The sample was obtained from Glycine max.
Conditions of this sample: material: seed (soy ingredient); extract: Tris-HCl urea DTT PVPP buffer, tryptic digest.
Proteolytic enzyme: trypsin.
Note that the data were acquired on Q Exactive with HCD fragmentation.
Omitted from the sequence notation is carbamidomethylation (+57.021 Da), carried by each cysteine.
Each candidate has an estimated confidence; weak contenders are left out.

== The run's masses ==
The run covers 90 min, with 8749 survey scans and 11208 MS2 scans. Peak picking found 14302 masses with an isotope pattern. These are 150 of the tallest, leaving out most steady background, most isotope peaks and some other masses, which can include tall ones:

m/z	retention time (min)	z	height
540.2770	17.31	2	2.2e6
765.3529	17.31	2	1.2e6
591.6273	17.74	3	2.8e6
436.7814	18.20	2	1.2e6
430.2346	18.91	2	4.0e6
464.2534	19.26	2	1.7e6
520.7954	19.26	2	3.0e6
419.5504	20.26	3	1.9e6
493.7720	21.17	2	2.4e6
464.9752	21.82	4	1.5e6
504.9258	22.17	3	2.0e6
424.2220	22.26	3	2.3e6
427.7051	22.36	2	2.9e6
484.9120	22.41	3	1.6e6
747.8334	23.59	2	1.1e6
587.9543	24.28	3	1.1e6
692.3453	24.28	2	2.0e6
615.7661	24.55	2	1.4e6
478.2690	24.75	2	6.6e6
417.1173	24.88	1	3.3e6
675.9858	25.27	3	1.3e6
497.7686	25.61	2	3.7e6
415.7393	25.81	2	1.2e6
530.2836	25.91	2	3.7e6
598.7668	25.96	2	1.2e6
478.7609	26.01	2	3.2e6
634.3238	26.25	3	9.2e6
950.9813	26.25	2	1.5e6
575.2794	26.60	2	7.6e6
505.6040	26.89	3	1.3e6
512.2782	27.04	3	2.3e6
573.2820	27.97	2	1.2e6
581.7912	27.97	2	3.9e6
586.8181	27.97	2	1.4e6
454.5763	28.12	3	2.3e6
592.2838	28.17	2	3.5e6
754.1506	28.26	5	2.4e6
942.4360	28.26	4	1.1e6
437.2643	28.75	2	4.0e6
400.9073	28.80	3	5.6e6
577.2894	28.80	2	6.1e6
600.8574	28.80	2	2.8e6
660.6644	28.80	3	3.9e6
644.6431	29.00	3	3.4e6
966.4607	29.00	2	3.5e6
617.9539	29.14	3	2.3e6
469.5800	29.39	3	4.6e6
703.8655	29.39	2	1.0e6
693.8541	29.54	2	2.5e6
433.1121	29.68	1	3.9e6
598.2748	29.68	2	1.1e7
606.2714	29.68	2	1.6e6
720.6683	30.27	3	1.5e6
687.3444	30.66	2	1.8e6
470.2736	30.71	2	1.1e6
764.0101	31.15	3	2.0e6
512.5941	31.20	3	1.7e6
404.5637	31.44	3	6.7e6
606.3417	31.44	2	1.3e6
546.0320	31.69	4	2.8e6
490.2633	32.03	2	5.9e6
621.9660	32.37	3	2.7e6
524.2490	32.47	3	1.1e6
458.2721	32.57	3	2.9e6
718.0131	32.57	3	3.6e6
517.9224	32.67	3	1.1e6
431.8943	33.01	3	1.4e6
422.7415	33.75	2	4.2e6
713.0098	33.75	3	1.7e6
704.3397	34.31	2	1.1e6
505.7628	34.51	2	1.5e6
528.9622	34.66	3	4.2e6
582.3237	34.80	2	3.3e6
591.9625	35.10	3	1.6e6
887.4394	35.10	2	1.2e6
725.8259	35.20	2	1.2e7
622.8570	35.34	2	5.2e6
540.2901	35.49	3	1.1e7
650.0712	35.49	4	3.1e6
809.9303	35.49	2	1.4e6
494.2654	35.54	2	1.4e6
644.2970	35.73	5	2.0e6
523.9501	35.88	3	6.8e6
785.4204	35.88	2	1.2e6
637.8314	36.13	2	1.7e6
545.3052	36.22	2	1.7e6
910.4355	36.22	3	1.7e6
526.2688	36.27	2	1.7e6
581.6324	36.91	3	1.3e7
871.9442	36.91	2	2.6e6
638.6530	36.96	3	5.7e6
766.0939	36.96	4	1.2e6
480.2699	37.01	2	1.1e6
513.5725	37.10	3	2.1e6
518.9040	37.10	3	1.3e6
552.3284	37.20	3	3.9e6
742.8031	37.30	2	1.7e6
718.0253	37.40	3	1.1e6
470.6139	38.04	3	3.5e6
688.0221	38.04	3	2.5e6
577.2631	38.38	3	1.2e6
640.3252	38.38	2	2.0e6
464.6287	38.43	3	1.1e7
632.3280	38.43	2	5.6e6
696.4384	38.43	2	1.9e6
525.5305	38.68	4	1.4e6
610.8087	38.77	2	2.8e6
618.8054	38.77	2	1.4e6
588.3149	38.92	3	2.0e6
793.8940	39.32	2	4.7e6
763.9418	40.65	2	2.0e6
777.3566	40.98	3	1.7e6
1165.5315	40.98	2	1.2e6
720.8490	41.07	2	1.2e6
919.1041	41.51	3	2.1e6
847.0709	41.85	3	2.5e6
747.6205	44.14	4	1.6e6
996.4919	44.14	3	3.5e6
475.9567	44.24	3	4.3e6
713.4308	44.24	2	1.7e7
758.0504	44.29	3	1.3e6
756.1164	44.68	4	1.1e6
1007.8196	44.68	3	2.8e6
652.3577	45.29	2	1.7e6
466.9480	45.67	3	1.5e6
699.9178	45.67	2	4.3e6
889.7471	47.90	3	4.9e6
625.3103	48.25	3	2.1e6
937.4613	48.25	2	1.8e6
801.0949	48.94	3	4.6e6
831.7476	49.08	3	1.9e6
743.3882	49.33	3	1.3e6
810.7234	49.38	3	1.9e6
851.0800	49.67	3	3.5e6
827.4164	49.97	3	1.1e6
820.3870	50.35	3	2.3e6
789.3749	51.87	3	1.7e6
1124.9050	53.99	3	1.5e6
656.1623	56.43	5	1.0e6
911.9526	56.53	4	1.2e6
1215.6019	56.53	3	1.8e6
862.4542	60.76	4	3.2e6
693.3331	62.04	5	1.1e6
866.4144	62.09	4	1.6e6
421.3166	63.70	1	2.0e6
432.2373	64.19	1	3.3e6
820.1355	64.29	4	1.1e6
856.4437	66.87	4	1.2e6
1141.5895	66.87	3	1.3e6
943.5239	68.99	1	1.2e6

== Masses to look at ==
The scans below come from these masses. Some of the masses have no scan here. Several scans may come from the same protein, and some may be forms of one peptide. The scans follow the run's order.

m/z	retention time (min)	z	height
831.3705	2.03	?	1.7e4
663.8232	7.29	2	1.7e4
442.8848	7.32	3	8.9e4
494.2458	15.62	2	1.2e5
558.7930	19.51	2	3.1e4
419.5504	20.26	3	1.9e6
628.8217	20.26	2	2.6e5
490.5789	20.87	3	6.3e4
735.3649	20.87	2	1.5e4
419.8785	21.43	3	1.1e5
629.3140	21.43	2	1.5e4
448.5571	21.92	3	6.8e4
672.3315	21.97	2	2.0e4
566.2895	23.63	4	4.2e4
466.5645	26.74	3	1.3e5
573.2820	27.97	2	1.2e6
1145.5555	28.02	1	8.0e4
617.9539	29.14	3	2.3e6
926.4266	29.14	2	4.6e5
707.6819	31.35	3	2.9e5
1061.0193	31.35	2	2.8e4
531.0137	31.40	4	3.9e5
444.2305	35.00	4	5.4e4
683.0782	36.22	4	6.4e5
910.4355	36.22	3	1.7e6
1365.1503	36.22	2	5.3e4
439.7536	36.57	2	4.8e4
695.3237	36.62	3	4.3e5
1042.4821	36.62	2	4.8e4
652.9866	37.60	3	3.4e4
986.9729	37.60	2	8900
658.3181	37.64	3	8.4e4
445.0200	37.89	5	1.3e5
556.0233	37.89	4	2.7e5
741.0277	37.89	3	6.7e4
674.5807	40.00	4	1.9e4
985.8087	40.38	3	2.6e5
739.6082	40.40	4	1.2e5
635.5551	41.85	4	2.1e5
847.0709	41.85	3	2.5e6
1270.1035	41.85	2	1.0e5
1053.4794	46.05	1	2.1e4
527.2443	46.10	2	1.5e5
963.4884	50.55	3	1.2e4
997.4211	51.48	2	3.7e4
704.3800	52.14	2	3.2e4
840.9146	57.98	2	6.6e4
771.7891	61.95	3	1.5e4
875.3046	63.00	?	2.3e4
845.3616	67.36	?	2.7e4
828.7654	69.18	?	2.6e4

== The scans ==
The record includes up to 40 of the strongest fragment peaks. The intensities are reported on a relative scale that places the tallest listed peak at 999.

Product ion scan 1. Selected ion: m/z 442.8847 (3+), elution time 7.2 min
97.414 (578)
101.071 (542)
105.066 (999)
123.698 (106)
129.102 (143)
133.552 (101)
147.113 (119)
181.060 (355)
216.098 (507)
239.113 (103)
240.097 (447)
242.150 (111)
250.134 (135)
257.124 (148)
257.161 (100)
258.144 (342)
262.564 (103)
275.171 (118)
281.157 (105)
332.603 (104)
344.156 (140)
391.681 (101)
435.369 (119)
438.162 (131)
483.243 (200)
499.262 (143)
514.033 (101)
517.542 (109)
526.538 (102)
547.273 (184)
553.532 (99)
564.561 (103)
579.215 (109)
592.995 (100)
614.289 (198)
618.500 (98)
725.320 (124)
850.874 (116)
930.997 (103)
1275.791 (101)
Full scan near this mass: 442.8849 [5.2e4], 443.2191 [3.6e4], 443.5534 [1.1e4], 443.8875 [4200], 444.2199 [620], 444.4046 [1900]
ID: SQQQLQDSHQK
ID confidence: confident
Assigned peaks: 147.11: y1; 275.17: y2; 499.26: y4; 250.13: y4++; 614.29: y5; 216.10: b2; 344.16: b3; 129.10: y1-H2O; 257.16: y2-H2O; 258.14: y2-NH3; 725.32: y6-NH3; 483.24: y8-H2O++; 547.27: y9-H2O++; 101.07: imm(Q)

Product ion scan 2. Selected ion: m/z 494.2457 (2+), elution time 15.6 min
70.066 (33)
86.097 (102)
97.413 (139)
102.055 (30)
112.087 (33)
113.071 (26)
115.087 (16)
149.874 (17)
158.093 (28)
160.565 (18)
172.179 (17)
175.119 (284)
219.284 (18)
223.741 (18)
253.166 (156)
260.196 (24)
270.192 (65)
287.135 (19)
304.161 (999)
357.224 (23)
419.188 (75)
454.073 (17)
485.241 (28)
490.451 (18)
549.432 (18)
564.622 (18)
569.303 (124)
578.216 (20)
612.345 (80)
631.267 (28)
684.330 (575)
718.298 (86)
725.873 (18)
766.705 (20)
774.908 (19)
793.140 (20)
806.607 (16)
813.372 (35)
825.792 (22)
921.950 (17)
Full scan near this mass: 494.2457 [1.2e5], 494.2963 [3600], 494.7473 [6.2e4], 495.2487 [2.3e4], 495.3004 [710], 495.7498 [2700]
ID: LRSPDDER
ID confidence: confident
Assigned peaks: 175.12: y1; 304.16: y2; 419.19: y3; 631.27: y5; 718.30: y6; 270.19: b2; 357.22: b3; 569.30: b5; 684.33: b6; 813.37: b7; 158.09: y1-NH3; 287.14: y2-NH3; 253.17: b2-NH3; 485.24: precursor-H2O++; 70.07: imm(P); 86.10: imm(L/I); 102.06: imm(E); 112.09: imm(R-NH3)

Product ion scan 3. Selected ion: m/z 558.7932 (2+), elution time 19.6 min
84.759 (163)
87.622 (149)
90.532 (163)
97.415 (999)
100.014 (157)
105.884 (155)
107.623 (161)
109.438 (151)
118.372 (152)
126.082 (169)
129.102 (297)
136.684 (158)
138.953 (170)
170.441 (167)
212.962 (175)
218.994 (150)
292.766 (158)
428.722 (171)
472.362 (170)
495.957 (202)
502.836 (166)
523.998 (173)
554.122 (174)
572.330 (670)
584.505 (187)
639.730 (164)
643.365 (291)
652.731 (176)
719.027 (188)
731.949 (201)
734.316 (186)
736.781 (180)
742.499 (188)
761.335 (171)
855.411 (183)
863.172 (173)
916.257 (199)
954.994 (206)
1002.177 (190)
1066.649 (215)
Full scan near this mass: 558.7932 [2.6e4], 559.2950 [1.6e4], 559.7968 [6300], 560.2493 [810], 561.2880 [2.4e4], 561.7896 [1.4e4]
ID: ETDKAHIFR
ID confidence: probable
Assigned peaks: 572.33: y4; 643.37: y5

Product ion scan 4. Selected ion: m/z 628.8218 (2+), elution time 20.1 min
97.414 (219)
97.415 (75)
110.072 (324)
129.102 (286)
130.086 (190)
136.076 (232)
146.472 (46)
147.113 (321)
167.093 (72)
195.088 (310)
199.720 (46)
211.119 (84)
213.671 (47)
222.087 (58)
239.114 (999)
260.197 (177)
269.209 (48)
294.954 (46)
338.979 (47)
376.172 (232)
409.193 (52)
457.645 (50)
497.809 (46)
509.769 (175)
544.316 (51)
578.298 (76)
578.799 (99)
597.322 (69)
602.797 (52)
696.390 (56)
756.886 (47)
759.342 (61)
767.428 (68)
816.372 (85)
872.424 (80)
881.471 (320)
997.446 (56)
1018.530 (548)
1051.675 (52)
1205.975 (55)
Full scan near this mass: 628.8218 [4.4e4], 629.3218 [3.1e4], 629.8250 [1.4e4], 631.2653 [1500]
ID: THHNAVSSYIK
ID confidence: confident
Assigned peaks: 147.11: y1; 260.20: y2; 597.32: y5; 696.39: y6; 767.43: y7; 881.47: y8; 1018.53: y9; 509.77: y9++; 578.30: y10++; 239.11: b2; 376.17: b3; 997.45: b9; 129.10: y1-H2O; 130.09: y1-NH3; 816.37: b8-H2O; 211.12: a2; 110.07: imm(H); 136.08: imm(Y); 578.80: y10++ M+1

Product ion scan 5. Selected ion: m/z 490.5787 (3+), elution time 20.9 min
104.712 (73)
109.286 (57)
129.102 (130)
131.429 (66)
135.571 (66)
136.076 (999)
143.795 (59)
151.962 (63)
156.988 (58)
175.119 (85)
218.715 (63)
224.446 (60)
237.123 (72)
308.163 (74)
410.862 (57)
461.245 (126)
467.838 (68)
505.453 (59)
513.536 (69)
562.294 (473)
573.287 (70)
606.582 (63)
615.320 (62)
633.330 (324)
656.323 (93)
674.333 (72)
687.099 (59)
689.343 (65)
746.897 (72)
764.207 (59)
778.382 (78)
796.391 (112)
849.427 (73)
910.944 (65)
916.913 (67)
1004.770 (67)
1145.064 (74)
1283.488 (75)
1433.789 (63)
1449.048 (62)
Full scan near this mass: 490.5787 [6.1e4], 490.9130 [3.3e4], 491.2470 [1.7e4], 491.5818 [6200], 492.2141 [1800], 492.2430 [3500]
ID: SKEDITYATSQAR
ID confidence: confident
Assigned peaks: 175.12: y1; 461.25: y4; 562.29: y5; 633.33: y6; 796.39: y7; 573.29: b5; 674.33: b6; 615.32: y6-H2O; 308.16: y6-H2O++; 778.38: y7-H2O; 656.32: b6-H2O; 136.08: imm(Y)

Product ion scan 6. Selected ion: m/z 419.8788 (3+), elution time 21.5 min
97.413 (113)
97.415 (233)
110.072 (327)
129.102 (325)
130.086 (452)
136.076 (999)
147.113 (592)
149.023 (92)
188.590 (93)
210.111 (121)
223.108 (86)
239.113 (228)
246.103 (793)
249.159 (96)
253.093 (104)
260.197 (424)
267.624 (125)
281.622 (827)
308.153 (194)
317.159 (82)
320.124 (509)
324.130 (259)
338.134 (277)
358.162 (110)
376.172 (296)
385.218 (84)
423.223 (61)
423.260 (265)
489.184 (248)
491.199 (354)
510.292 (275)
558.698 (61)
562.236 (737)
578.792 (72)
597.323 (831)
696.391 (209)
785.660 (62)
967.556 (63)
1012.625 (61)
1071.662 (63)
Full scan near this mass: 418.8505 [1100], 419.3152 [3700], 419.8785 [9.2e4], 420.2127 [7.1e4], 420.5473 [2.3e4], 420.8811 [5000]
Compared with scan 4, this peptide measures about 0.99 Da heavier. Shared peaks include scan 4's b2, b3, y1, y2, y5 and y6. Shifted by that mass, divided by the ion's charge: scan 4's y10++ to 578.79.
ID: THHN[Deamidated]AVSSYIK
ID confidence: confident
Assigned peaks: 147.11: y1; 260.20: y2; 423.26: y3; 510.29: y4; 597.32: y5; 696.39: y6; 578.79: y10++; 239.11: b2; 376.17: b3; 188.59: b3++; 491.20: b4; 246.10: b4++; 562.24: b5; 281.62: b5++; 129.10: y1-H2O; 130.09: y1-NH3; 358.16: b3-H2O; 253.09: int HN[Deamidated]; 320.12: int SSY-H2O; 324.13: int HN[Deamidated]A; 338.13: int SSY; 110.07: imm(H); 136.08: imm(Y)

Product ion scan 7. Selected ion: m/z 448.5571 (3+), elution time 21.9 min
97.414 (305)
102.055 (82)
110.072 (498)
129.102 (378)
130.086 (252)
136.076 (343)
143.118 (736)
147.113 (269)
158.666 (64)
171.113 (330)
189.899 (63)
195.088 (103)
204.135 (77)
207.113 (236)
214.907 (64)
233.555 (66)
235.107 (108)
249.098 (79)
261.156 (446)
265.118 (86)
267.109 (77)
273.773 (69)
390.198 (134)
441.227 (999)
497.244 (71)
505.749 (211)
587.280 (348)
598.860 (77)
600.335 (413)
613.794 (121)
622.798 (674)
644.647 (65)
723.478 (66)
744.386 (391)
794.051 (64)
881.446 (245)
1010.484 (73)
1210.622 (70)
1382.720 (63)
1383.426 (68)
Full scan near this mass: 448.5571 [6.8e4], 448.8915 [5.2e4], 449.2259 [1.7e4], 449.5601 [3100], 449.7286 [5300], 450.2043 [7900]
ID: VAYEHGSPLEGGK
ID confidence: confident
Assigned peaks: 147.11: y1; 204.14: y2; 261.16: y3; 390.20: y4; 600.34: y6; 744.39: y8; 881.45: y9; 441.23: y9++; 1010.48: y10; 505.75: y10++; 587.28: y11++; 622.80: y12++; 171.11: b2; 129.10: y1-H2O; 130.09: y1-NH3; 613.79: y12-H2O++; 143.12: a2; 195.09: int HG; 207.11: int AY-CO; 235.11: int AY; 249.10: int EH-H2O; 267.11: int EH; 102.06: imm(E); 110.07: imm(H); 136.08: imm(Y)

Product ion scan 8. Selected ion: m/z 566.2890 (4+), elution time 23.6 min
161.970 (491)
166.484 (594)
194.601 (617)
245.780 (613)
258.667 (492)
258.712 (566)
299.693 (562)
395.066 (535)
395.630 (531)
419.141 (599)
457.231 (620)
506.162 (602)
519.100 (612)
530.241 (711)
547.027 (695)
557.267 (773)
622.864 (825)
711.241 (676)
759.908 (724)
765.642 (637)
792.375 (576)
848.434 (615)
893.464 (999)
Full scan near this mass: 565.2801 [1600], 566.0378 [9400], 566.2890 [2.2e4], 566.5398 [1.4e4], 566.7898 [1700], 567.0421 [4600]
ID: unassigned

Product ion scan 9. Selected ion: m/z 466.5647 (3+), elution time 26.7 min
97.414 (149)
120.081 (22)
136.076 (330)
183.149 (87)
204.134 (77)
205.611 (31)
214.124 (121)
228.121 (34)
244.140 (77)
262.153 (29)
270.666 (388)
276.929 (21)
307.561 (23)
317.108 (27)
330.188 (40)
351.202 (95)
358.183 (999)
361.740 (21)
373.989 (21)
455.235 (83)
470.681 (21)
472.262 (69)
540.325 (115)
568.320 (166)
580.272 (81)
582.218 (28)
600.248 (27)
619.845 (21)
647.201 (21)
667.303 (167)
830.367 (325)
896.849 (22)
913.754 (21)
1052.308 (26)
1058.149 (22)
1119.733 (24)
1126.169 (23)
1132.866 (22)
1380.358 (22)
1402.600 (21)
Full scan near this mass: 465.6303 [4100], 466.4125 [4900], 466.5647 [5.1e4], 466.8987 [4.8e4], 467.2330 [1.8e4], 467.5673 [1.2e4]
ID: unidentified

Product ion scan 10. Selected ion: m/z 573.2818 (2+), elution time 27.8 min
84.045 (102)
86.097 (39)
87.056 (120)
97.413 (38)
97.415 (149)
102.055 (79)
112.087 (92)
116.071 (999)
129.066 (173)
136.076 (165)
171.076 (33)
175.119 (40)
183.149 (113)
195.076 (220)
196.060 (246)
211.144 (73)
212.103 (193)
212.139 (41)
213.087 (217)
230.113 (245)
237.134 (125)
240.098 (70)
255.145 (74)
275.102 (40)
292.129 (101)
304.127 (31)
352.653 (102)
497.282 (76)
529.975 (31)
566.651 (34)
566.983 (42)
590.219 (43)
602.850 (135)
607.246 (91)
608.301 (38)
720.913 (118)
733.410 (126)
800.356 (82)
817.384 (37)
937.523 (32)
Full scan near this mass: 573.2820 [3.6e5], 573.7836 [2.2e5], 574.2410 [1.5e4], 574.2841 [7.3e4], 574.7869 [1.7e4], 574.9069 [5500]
ID: YQGNSGPLVNP
ID confidence: confident
Assigned peaks: 116.07: y1; 230.11: y2; 292.13: b2; 607.25: b6; 817.38: b8; 212.10: y2-H2O; 213.09: y2-NH3; 275.10: b2-NH3; 590.22: b6-NH3; 800.36: b8-NH3; 183.15: int PL-CO; 211.14: int PL; 84.05: imm(Q-NH3); 86.10: imm(L/I); 87.06: imm(N); 136.08: imm(Y)

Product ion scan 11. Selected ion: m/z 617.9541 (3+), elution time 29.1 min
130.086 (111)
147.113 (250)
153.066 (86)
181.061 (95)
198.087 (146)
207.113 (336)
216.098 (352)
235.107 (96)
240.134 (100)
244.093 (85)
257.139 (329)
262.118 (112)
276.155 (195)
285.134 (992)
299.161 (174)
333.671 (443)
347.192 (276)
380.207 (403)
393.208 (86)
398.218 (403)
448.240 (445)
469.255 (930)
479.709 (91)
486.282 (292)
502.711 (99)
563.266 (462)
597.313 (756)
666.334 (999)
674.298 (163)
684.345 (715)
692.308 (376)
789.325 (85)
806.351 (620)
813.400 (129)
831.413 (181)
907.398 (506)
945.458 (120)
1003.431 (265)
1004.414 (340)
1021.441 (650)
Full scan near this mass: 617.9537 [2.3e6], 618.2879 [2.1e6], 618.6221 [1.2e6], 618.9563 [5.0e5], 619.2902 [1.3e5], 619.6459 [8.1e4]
ID: HFLAQSFNTNEDTAEK
ID confidence: confident
Assigned peaks: 147.11: y1; 276.16: y2; 347.19: y3; 448.24: y4; 563.27: y5; 692.31: y6; 806.35: y7; 907.40: y8; 1021.44: y9; 285.13: b2; 398.22: b3; 469.26: b4; 597.31: b5; 299.16: b5++; 684.35: b6; 831.41: b7; 945.46: b8; 130.09: y1-NH3; 674.30: y6-H2O; 789.33: y7-NH3; 1003.43: y9-H2O; 1004.41: y9-NH3; 502.71: y9-NH3++; 380.21: b3-H2O; 666.33: b6-H2O; 333.67: b6-H2O++; 813.40: b7-H2O; 257.14: a2; 198.09: int QS-H2O; 207.11: int SF-CO; 216.10: int QS; 235.11: int SF; 244.09: int NE; 262.12: int FN

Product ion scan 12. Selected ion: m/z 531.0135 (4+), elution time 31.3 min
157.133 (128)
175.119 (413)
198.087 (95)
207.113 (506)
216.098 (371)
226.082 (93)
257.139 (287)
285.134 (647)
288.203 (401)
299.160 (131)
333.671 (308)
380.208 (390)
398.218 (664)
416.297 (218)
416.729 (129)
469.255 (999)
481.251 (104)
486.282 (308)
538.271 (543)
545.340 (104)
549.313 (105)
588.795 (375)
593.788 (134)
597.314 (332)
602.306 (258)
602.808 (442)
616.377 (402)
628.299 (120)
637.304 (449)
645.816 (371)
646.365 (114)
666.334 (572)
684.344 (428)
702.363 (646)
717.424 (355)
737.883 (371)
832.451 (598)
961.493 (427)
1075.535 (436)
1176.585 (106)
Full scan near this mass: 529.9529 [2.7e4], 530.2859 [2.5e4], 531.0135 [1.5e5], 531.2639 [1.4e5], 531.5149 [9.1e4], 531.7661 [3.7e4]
Against scan 11, the neutral mass is about 269.18 Da heavier. Recurring here: scan 11's b2, b3, b4, b5, b5++ and b6. Shifted by that mass: that scan's y1 to 416.30 (y3 here), y2 to 545.34 (y4 here), y3 to 616.38 (y5 here), y4 to 717.42 (y6 here), y5 to 832.45 (y7 here).
ID: HFLAQSFNTNEDTAEKLR
ID confidence: confident
Assigned peaks: 175.12: y1; 288.20: y2; 416.30: y3; 545.34: y4; 616.38: y5; 717.42: y6; 832.45: y7; 416.73: y7++; 961.49: y8; 481.25: y8++; 1075.54: y9; 538.27: y9++; 1176.59: y10; 588.80: y10++; 645.82: y11++; 285.13: b2; 398.22: b3; 469.26: b4; 597.31: b5; 299.16: b5++; 684.34: b6; 637.30: y11-NH3++; 380.21: b3-H2O; 666.33: b6-H2O; 333.67: b6-H2O++; 257.14: a2; 198.09: int QS-H2O; 216.10: int QS

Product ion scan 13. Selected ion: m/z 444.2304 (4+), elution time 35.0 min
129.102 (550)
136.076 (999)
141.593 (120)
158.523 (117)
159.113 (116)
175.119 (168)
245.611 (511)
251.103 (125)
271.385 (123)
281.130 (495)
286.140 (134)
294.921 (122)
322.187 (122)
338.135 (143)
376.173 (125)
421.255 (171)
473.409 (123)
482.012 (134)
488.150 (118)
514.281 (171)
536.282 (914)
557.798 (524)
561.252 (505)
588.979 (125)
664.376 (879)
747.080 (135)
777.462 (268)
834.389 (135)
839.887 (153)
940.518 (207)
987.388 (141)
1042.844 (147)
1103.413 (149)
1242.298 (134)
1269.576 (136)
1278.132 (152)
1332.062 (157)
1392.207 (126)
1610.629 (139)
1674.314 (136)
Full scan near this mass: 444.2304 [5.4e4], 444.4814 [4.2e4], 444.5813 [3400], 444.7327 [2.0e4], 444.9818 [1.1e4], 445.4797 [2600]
Compared with scan 4, the neutral mass is about 517.26 Da heavier. Recurring here: scan 4's b3. Moved by the same mass: that scan's y1 to 664.38 (y5 here), y2 to 777.46 (y6 here).
ID: THHNAVSSYIKDVFR
ID confidence: confident
Assigned peaks: 175.12: y1; 322.19: y2; 421.26: y3; 536.28: y4; 664.38: y5; 777.46: y6; 940.52: y7; 514.28: y8++; 557.80: y9++; 376.17: b3; 245.61: b4++; 561.25: b5; 281.13: b5++; 834.39: b8; 251.10: int SY; 338.14: int SSY; 136.08: imm(Y)

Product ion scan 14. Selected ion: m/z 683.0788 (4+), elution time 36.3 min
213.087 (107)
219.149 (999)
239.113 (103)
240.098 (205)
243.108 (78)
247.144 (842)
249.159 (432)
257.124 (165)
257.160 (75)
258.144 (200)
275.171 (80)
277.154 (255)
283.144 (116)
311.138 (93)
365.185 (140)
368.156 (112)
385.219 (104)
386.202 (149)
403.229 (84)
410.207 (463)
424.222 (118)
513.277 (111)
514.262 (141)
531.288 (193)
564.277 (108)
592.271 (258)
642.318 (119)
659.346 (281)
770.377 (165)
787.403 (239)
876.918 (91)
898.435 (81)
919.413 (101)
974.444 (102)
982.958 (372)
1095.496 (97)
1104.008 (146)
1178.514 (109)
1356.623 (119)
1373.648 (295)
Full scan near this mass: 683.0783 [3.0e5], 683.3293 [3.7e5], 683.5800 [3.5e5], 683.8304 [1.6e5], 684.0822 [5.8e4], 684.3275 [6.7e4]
ID: VFYLAGNPDIEHPETMQQQQQQK
ID confidence: confident
Assigned peaks: 275.17: y2; 403.23: y3; 531.29: y4; 659.35: y5; 787.40: y6; 1373.65: y11; 876.92: y14++; 982.96: y16++; 1104.01: y19++; 247.14: b2; 410.21: b3; 257.16: y2-H2O; 258.14: y2-NH3; 385.22: y3-H2O; 386.20: y3-NH3; 513.28: y4-H2O; 514.26: y4-NH3; 642.32: y5-NH3; 770.38: y6-NH3; 898.44: y7-NH3; 1356.62: y11-NH3; 974.44: y16-NH3++; 1095.50: y19-NH3++; 219.15: a2; 213.09: int PD; 243.11: int AGN; 249.16: int YL-CO; 257.12: int QQ; 277.15: int YL; 283.14: int FY-CO; 311.14: int FY; 424.22: int FYL; 592.27: int PDIEH

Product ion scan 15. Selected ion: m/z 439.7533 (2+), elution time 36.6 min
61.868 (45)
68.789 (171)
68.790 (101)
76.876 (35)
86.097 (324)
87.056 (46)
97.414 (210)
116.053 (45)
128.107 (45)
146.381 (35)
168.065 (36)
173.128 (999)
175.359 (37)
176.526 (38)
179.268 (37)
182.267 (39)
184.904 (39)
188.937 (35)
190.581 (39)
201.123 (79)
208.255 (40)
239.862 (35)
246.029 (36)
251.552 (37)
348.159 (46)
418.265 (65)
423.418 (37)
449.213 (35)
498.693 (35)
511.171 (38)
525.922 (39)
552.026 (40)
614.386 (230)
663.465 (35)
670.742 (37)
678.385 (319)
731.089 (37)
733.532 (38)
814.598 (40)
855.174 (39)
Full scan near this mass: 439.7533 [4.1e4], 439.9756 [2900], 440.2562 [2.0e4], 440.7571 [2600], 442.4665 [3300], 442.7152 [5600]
ID: no confident match

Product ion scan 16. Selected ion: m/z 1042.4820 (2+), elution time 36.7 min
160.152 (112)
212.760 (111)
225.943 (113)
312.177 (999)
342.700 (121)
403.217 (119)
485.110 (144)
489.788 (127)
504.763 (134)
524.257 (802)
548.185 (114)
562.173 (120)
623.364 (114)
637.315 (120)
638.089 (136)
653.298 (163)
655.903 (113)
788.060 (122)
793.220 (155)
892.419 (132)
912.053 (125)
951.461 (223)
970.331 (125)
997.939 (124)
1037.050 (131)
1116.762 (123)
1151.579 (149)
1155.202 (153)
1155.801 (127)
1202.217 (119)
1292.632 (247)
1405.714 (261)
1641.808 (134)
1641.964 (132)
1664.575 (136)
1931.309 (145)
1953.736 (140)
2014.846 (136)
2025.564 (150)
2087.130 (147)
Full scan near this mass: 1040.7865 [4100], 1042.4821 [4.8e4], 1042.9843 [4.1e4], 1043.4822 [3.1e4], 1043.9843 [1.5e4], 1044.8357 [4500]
ID: FNECQLNNLNALEPDHR
ID confidence: probable
Assigned peaks: 312.18: y2; 524.26: y4; 653.30: y5; 951.46: y8; 1292.63: y11; 1405.71: y12

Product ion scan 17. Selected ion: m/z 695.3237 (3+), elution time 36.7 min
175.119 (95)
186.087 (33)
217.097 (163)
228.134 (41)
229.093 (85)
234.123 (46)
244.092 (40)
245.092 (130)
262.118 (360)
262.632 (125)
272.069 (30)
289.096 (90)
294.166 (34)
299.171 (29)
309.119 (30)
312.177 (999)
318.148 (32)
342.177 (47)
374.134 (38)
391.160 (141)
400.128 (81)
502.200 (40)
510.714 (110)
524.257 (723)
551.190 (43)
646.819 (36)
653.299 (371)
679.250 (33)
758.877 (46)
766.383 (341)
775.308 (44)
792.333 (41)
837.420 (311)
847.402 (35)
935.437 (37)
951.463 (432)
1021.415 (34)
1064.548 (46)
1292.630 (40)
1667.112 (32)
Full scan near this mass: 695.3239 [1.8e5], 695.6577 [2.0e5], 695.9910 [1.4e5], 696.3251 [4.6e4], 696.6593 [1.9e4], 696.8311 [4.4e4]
Same neutral mass as scan 16, at another charge and at about the same time. Recurring here: scan 16's y2, y4, y5, y8 and y11.
ID: FNECQLNNLNALEPDHR
ID confidence: confident
Assigned peaks: 175.12: y1; 312.18: y2; 524.26: y4; 262.63: y4++; 653.30: y5; 766.38: y6; 837.42: y7; 951.46: y8; 1064.55: y9; 1292.63: y11; 646.82: y11++; 847.40: y14++; 262.12: b2; 391.16: b3; 551.19: b4; 679.25: b5; 792.33: b6; 294.17: y2-H2O; 318.15: y5-H2O++; 758.88: y13-NH3++; 245.09: b2-NH3; 374.13: b3-NH3; 775.31: b6-NH3; 234.12: a2; 186.09: int NA; 228.13: int LN; 229.09: int NN; 244.09: int NE; 289.10: int CQ; 299.17: int LNA; 342.18: int LNN

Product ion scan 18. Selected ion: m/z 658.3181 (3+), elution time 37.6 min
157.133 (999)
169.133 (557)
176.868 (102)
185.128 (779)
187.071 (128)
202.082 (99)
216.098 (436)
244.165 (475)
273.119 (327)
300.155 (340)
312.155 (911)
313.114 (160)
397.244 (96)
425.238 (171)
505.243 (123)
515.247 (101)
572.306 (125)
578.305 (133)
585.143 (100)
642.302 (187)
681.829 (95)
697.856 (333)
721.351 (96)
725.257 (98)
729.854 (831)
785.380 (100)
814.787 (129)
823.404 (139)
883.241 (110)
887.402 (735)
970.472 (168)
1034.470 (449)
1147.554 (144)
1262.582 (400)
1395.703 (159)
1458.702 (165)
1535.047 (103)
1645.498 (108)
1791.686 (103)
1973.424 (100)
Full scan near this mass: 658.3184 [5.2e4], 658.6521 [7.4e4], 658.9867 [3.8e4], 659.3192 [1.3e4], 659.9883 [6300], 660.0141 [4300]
ID: IADSQPVDLFSSAHNM[Oxidation]PK
ID confidence: confident
Assigned peaks: 244.17: y2; 505.24: y4; 642.30: y5; 887.40: y8; 1034.47: y9; 1147.55: y10; 1262.58: y11; 1458.70: y13; 729.85: y13++; 185.13: b2; 300.16: b3; 515.25: b5; 578.31: y5-CH4SO; 823.40: y8-CH4SO; 970.47: y9-CH4SO; 697.86: y13-CH4SO++; 157.13: a2; 187.07: int AD; 216.10: int SQ; 312.16: int PVD; 425.24: int PVDL; 572.31: int PVDLF

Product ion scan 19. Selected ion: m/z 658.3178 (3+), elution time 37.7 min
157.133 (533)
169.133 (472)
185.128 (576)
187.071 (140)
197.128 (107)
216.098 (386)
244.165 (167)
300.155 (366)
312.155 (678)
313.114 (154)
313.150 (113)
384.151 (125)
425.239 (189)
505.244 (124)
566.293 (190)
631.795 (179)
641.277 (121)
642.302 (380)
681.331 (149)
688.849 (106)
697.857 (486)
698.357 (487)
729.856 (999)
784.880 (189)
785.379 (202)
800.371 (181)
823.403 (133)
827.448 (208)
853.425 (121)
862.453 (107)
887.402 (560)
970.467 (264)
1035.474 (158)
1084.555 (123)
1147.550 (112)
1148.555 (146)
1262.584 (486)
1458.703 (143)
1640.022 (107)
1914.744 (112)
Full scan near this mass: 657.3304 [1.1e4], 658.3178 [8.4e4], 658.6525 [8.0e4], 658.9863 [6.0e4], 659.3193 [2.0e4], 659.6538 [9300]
The same precursor as scan 18 and at about the same time. The peaks in common include that scan's y2, y4, y5, y8, y10, y11, y13 and y13++.
ID: IADSQPVDLFSSAHNM[Oxidation]PK
ID confidence: confident
Assigned peaks: 244.17: y2; 505.24: y4; 642.30: y5; 800.37: y7; 887.40: y8; 1147.55: y10; 1262.58: y11; 631.80: y11++; 681.33: y12++; 1458.70: y13; 729.86: y13++; 185.13: b2; 300.16: b3; 823.40: y8-CH4SO; 970.47: y9-CH4SO; 697.86: y13-CH4SO++; 784.88: y14-H2O++; 785.38: y14-NH3++; 157.13: a2; 169.13: int PV-CO; 187.07: int AD; 197.13: int PV; 216.10: int SQ; 312.16: int PVD; 313.15: int SQP; 425.24: int PVDL; 698.36: y13-CH4SO++ M+1; 1148.56: y10 M+1

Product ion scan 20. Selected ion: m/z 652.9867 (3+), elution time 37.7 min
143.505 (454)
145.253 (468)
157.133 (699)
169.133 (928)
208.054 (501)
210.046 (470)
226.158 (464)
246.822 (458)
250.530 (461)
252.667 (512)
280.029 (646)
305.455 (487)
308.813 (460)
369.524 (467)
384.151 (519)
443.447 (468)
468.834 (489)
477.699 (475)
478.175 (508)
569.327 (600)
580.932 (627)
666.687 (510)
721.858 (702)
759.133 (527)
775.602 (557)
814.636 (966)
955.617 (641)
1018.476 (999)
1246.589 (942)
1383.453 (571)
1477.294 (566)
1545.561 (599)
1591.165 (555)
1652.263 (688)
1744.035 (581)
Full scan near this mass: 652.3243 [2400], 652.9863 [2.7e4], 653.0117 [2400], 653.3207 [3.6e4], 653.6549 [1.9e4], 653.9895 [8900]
Relative to scan 18, the neutral mass is about 15.99 Da lighter. Moved by the same mass, divided by the ion's charge: that scan's y9 to 1018.48, y11 to 1246.59, y13++ to 721.86.
ID: IADSQPVDLFSSAHNMPK
ID confidence: possible
Assigned peaks: 1018.48: y9; 1246.59: y11; 721.86: y13++; 157.13: a2

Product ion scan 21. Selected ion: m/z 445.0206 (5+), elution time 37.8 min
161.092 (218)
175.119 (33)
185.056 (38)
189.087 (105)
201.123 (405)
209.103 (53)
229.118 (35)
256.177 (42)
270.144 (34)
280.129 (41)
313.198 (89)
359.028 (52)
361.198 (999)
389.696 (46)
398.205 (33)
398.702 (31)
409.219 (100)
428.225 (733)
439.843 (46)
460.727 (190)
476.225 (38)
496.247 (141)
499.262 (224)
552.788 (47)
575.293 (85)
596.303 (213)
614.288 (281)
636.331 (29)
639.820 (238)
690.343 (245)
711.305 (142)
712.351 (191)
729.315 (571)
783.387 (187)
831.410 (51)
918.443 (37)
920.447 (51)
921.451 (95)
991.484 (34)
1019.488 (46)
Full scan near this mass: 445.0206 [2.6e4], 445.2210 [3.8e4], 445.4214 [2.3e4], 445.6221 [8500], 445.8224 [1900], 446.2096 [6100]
ID: RVGDADDITSSLAHAHVDWR
ID confidence: confident
Assigned peaks: 175.12: y1; 361.20: y2; 476.23: y3; 575.29: y4; 712.35: y5; 783.39: y6; 920.45: y7; 460.73: y7++; 991.48: y8; 496.25: y8++; 552.79: y9++; 596.30: y10++; 639.82: y11++; 690.34: y12++; 256.18: b2; 313.20: b3; 428.23: b4; 499.26: b5; 614.29: b6; 729.32: b7; 711.31: b7-H2O; 161.09: int TS-CO; 189.09: int TS; 201.12: int SL; 209.10: int AH; 229.12: int DI; 409.22: int SLAH

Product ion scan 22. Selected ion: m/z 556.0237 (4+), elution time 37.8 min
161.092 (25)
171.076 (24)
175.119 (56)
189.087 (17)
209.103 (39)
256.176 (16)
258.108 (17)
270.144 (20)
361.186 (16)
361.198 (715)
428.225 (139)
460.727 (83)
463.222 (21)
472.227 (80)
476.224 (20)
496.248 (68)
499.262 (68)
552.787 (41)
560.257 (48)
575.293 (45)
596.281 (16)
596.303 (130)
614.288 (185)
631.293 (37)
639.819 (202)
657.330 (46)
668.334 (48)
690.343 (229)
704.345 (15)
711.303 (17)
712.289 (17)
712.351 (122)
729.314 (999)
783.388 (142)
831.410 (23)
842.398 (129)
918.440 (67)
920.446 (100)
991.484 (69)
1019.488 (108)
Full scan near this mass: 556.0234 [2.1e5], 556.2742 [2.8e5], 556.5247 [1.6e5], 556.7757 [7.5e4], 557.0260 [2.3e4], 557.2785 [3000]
The same neutral mass as scan 21, at another charge and at about the same time. The peaks in common include scan 21's y7, y7++, y8, y8++, y9++, y10++, y11++ and y12++.
ID: RVGDADDITSSLAHAHVDWR
ID confidence: confident
Assigned peaks: 175.12: y1; 361.20: y2; 476.22: y3; 575.29: y4; 712.35: y5; 783.39: y6; 920.45: y7; 460.73: y7++; 991.48: y8; 496.25: y8++; 552.79: y9++; 596.30: y10++; 639.82: y11++; 690.34: y12++; 256.18: b2; 428.23: b4; 499.26: b5; 614.29: b6; 729.31: b7; 842.40: b8; 472.23: b9++; 596.28: b6-H2O; 711.30: b7-H2O; 712.29: b7-NH3; 463.22: b9-H2O++; 161.09: int TS-CO; 171.08: int TS-H2O; 189.09: int TS; 209.10: int AH

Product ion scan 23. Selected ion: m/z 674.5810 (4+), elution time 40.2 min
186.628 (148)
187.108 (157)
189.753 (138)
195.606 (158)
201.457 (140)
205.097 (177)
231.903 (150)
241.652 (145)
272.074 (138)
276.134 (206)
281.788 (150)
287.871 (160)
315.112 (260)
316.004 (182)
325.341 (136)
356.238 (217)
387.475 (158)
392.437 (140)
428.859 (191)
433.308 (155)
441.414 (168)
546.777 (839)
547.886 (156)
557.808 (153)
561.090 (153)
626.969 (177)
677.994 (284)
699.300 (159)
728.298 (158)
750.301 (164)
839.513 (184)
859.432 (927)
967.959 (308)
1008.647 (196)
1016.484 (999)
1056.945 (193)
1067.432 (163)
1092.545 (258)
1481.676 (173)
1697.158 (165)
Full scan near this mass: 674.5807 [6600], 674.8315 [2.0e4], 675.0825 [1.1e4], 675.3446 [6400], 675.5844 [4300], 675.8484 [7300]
ID: GAIGFAFPGCPETFEKPQQQSSRR
ID confidence: possible
Assigned peaks: 557.81: y9++; 859.43: y14++; 1016.48: y17++; 677.99: y17+++; 967.96: b18++; 276.13: int GFA; 315.11: int PGC

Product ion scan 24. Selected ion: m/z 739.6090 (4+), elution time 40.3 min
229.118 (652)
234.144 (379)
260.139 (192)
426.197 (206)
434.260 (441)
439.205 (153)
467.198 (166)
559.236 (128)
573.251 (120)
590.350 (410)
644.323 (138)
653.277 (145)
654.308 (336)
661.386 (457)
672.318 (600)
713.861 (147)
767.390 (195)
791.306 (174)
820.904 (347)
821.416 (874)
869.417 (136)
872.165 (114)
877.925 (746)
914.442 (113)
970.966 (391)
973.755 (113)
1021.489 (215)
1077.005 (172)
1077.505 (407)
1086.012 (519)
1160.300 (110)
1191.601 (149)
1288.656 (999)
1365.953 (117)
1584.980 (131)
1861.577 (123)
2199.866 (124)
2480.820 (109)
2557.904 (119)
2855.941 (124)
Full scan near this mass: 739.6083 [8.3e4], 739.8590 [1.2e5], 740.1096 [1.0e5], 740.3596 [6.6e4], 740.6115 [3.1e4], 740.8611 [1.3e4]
ID: VESEGGLIETWNSQHPELQCAGVTVSK
ID confidence: confident
Assigned peaks: 234.14: y2; 434.26: y4; 590.35: y6; 661.39: y7; 821.42: y8; 1191.60: y11; 1288.66: y12; 820.90: y15++; 877.93: y16++; 970.97: y17++; 1021.49: y18++; 1086.01: y19++; 229.12: b2; 559.24: b6; 672.32: b7; 914.44: b9; 869.42: y16-NH3++; 1077.01: y19-H2O++; 1077.51: y19-NH3++; 654.31: b7-H2O; 767.39: b8-H2O; 644.32: a7; 467.20: int NSQH

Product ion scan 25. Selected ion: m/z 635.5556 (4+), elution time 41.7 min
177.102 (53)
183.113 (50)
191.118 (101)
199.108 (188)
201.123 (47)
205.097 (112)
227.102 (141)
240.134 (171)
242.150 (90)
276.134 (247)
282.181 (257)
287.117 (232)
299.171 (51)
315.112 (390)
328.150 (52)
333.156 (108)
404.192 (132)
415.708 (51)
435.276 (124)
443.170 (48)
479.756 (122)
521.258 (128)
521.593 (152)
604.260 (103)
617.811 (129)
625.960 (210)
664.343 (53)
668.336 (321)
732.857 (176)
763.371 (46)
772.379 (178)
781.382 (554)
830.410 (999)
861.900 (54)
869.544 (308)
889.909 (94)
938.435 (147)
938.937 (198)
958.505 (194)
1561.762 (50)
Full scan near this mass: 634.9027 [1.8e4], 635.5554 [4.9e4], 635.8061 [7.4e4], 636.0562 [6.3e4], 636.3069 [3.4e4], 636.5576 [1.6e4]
ID: GAIGFAFPGCPETFEKPQQQSSR
ID confidence: probable
Assigned peaks: 830.41: y7; 415.71: y7++; 958.51: y8; 479.76: y8++; 617.81: y10++; 668.34: y11++; 732.86: y12++; 1561.76: y13; 781.38: y13++; 521.26: y13+++; 889.91: y15++; 938.44: y16++; 625.96: y16+++; 242.15: b3; 299.17: b4; 664.34: b7; 772.38: y13-H2O++; 177.10: int GF-CO; 199.11: int PE-CO; 205.10: int GF; 227.10: int PE; 276.13: int GFA; 315.11: int PGC; 328.15: int PET; 604.26: int PETFE; 521.59: y13+++ M+1; 938.94: y16++ M+1

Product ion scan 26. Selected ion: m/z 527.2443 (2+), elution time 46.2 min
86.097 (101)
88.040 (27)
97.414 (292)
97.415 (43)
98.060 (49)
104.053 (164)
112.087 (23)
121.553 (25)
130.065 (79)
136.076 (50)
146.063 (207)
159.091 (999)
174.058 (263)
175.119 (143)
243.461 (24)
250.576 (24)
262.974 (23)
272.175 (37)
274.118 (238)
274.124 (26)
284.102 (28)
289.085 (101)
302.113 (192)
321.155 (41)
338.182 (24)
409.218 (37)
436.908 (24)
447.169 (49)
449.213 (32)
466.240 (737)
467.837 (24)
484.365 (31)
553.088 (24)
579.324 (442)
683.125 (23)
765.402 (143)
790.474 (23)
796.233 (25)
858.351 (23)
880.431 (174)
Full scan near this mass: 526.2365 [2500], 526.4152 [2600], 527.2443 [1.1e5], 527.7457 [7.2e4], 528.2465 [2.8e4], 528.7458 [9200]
ID: [Acetyl]-MDWIGAYR
ID confidence: confident
Assigned peaks: 175.12: y1; 338.18: y2; 409.22: y3; 466.24: y4; 579.32: y5; 765.40: y6; 880.43: y7; 174.06: b1; 289.09: b2; 321.16: y2-NH3; 449.21: y4-NH3; 146.06: a1; 447.17: a3; 274.12: int DW-CO; 302.11: int DW; 86.10: imm(L/I); 88.04: imm(D); 104.05: imm(M); 112.09: imm(R-NH3); 136.08: imm(Y); 159.09: imm(W)

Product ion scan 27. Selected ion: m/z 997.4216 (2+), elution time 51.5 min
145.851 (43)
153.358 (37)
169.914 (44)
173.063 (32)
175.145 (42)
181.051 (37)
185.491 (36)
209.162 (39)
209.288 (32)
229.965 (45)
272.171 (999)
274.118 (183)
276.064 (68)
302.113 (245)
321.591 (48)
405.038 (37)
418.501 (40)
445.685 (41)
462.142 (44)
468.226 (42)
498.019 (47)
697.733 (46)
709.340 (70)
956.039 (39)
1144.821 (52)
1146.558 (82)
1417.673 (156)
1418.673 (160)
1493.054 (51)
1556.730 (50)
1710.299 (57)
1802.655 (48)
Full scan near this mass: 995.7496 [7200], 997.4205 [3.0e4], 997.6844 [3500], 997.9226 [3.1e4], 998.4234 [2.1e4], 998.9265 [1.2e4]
ID: DWCDPSSPFTDLWDPR
ID confidence: probable
Assigned peaks: 272.17: y2; 1146.56: y9; 1417.67: y12; 709.34: y12++; 302.11: b2; 462.14: b3; 274.12: a2; 276.06: int CD; 1418.67: y12 M+1

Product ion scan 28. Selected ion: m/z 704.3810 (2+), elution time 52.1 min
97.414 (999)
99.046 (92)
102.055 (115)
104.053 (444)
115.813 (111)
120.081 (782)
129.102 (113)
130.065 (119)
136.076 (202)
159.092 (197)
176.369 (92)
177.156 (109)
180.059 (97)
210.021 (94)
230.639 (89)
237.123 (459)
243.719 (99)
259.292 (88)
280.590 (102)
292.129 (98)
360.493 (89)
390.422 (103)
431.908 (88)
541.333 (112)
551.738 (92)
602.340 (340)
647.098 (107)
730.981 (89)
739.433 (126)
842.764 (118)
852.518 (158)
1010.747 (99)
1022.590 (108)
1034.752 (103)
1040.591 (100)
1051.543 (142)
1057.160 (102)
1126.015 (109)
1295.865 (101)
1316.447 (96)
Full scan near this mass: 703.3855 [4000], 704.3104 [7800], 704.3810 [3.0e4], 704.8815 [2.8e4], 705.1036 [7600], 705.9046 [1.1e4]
ID: GEIKLPTLSTMFA
ID confidence: probable
Assigned peaks: 237.12: y2; 541.33: b5; 739.43: b7; 852.52: b8; 1040.59: b10; 602.34: y11-H2O++; 1022.59: b10-H2O; 102.06: imm(E); 104.05: imm(M); 120.08: imm(F)

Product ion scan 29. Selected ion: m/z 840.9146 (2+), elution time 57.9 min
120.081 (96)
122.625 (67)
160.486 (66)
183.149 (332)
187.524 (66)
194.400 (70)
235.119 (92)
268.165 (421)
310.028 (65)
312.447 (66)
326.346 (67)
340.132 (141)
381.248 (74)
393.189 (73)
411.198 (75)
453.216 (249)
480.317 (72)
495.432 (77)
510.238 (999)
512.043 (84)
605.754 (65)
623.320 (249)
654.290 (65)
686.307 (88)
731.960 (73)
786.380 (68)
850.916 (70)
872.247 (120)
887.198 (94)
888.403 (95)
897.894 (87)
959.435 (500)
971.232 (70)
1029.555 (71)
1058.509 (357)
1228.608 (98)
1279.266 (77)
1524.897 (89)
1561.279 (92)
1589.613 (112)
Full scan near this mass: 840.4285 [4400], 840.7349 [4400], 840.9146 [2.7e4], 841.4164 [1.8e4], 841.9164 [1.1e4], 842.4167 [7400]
ID: GVTHDLYSSKM[Oxidation]LGEK
ID confidence: possible
Assigned peaks: 1058.51: y9; 510.24: b5; 623.32: b6; 786.38: b7

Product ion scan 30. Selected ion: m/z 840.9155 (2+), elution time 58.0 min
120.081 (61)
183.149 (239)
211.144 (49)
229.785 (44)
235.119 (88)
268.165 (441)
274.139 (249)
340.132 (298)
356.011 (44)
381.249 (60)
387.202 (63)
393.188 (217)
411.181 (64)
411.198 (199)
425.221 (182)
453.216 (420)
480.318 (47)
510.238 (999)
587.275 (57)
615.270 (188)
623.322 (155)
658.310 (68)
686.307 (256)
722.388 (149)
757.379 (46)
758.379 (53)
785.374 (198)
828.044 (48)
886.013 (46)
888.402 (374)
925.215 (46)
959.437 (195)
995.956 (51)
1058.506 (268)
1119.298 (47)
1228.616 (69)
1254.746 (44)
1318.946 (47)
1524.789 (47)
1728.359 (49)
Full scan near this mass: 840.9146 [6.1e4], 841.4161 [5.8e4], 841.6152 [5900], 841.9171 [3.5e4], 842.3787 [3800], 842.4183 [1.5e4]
ID: GVTHDLYSSKM[Oxidation]LGEK
ID confidence: possible
Assigned peaks: 1058.51: y9; 510.24: b5; 623.32: b6

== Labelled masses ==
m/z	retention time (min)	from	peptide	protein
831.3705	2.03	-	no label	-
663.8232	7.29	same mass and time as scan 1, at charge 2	SQQQLQDSHQK	GY5
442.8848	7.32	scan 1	SQQQLQDSHQK	GY5
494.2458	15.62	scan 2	LRSPDDER	GY5
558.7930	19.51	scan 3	ETDKAHIFR	PM31
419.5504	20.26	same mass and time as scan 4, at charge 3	THHNAVSSYIK	GY5
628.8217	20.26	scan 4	THHNAVSSYIK	GY5
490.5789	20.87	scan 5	SKEDITYATSQAR	PM28
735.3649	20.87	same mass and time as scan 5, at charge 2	SKEDITYATSQAR	PM28
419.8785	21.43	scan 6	THHN[Deamidated]AVSSYIK	GY5
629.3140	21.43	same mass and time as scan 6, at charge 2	THHN[Deamidated]AVSSYIK	GY5
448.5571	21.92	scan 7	VAYEHGSPLEGGK	PM28
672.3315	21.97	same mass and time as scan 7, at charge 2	VAYEHGSPLEGGK	PM28
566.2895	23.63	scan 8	no label	-
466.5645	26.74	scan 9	no label	-
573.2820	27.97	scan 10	YQGNSGPLVNP	GY5
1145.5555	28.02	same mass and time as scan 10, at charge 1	YQGNSGPLVNP	GY5
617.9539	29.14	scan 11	HFLAQSFNTNEDTAEK	GY5
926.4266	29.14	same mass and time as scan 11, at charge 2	HFLAQSFNTNEDTAEK	GY5
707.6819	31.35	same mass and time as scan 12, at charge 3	HFLAQSFNTNEDTAEKLR	GY5
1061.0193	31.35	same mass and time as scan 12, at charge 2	HFLAQSFNTNEDTAEKLR	GY5
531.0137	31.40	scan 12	HFLAQSFNTNEDTAEKLR	GY5
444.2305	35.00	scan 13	THHNAVSSYIKDVFR	GY5
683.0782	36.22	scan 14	VFYLAGNPDIEHPETMQQQQQQK	GY5
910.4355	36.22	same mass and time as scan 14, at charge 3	VFYLAGNPDIEHPETMQQQQQQK	GY5
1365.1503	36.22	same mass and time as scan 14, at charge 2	VFYLAGNPDIEHPETMQQQQQQK	GY5
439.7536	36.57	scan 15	no label	-
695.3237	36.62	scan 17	FNECQLNNLNALEPDHR	GY5
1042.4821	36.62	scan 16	FNECQLNNLNALEPDHR	GY5
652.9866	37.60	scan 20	IADSQPVDLFSSAHNMPK (uncertain)	PM28, if the peptide is right
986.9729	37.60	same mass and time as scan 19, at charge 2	IADSQPVDLFSSAHNM[Oxidation]PK	PM28
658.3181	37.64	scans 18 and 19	IADSQPVDLFSSAHNM[Oxidation]PK	PM28
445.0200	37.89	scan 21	RVGDADDITSSLAHAHVDWR	PM31
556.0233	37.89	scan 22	RVGDADDITSSLAHAHVDWR	PM31
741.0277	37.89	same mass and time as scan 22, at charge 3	RVGDADDITSSLAHAHVDWR	PM31
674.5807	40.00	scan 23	GAIGFAFPGCPETFEKPQQQSSRR (uncertain)	GY5, if the peptide is right
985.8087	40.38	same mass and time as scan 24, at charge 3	VESEGGLIETWNSQHPELQCAGVTVSK	GY5
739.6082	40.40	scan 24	VESEGGLIETWNSQHPELQCAGVTVSK	GY5
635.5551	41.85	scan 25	GAIGFAFPGCPETFEKPQQQSSR	GY5
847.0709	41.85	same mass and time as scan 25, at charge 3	GAIGFAFPGCPETFEKPQQQSSR	GY5
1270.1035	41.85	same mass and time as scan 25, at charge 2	GAIGFAFPGCPETFEKPQQQSSR	GY5
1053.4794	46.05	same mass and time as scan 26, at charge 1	[Acetyl]-MDWIGAYR	PM31
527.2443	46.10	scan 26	[Acetyl]-MDWIGAYR	PM31
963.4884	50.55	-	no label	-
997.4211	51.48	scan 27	DWCDPSSPFTDLWDPR	PM31
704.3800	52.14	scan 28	GEIKLPTLSTMFA	PM22
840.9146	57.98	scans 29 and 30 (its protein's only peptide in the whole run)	GVTHDLYSSKM[Oxidation]LGEK (uncertain)	Pentacotripeptide-repeat region of PRORP domain-containing protein (K7LP50), if the peptide is right (rests on one peptide)
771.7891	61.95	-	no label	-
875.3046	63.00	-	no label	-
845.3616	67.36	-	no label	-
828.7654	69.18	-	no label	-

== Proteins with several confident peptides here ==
- Scans 1, 2, 4, 6, 10, 11, 12, 13, 14, 16, 17, 24 and 25: 11 peptides of Glycinin G5 (GY5, P04347). These scans cover residues 30-73, 100-122, 127-137, 186-208, 235-258, 469-483 and 506-516 of its 516 residues. Scan 23 may belong here too.
- Scans 3, 21, 22, 26 and 27: 4 peptides of Seed maturation protein PM31 (PM31, Q9XET1). These scans cover residues 1-8 and 15-59 of its 153 residues.
- Scans 5, 7, 18 and 19: 3 peptides of Seed maturation protein PM28 (PM28, Q9XES8). These scans cover residues 4-16 and 25-55 of its 89 residues. Scan 20 may belong here too.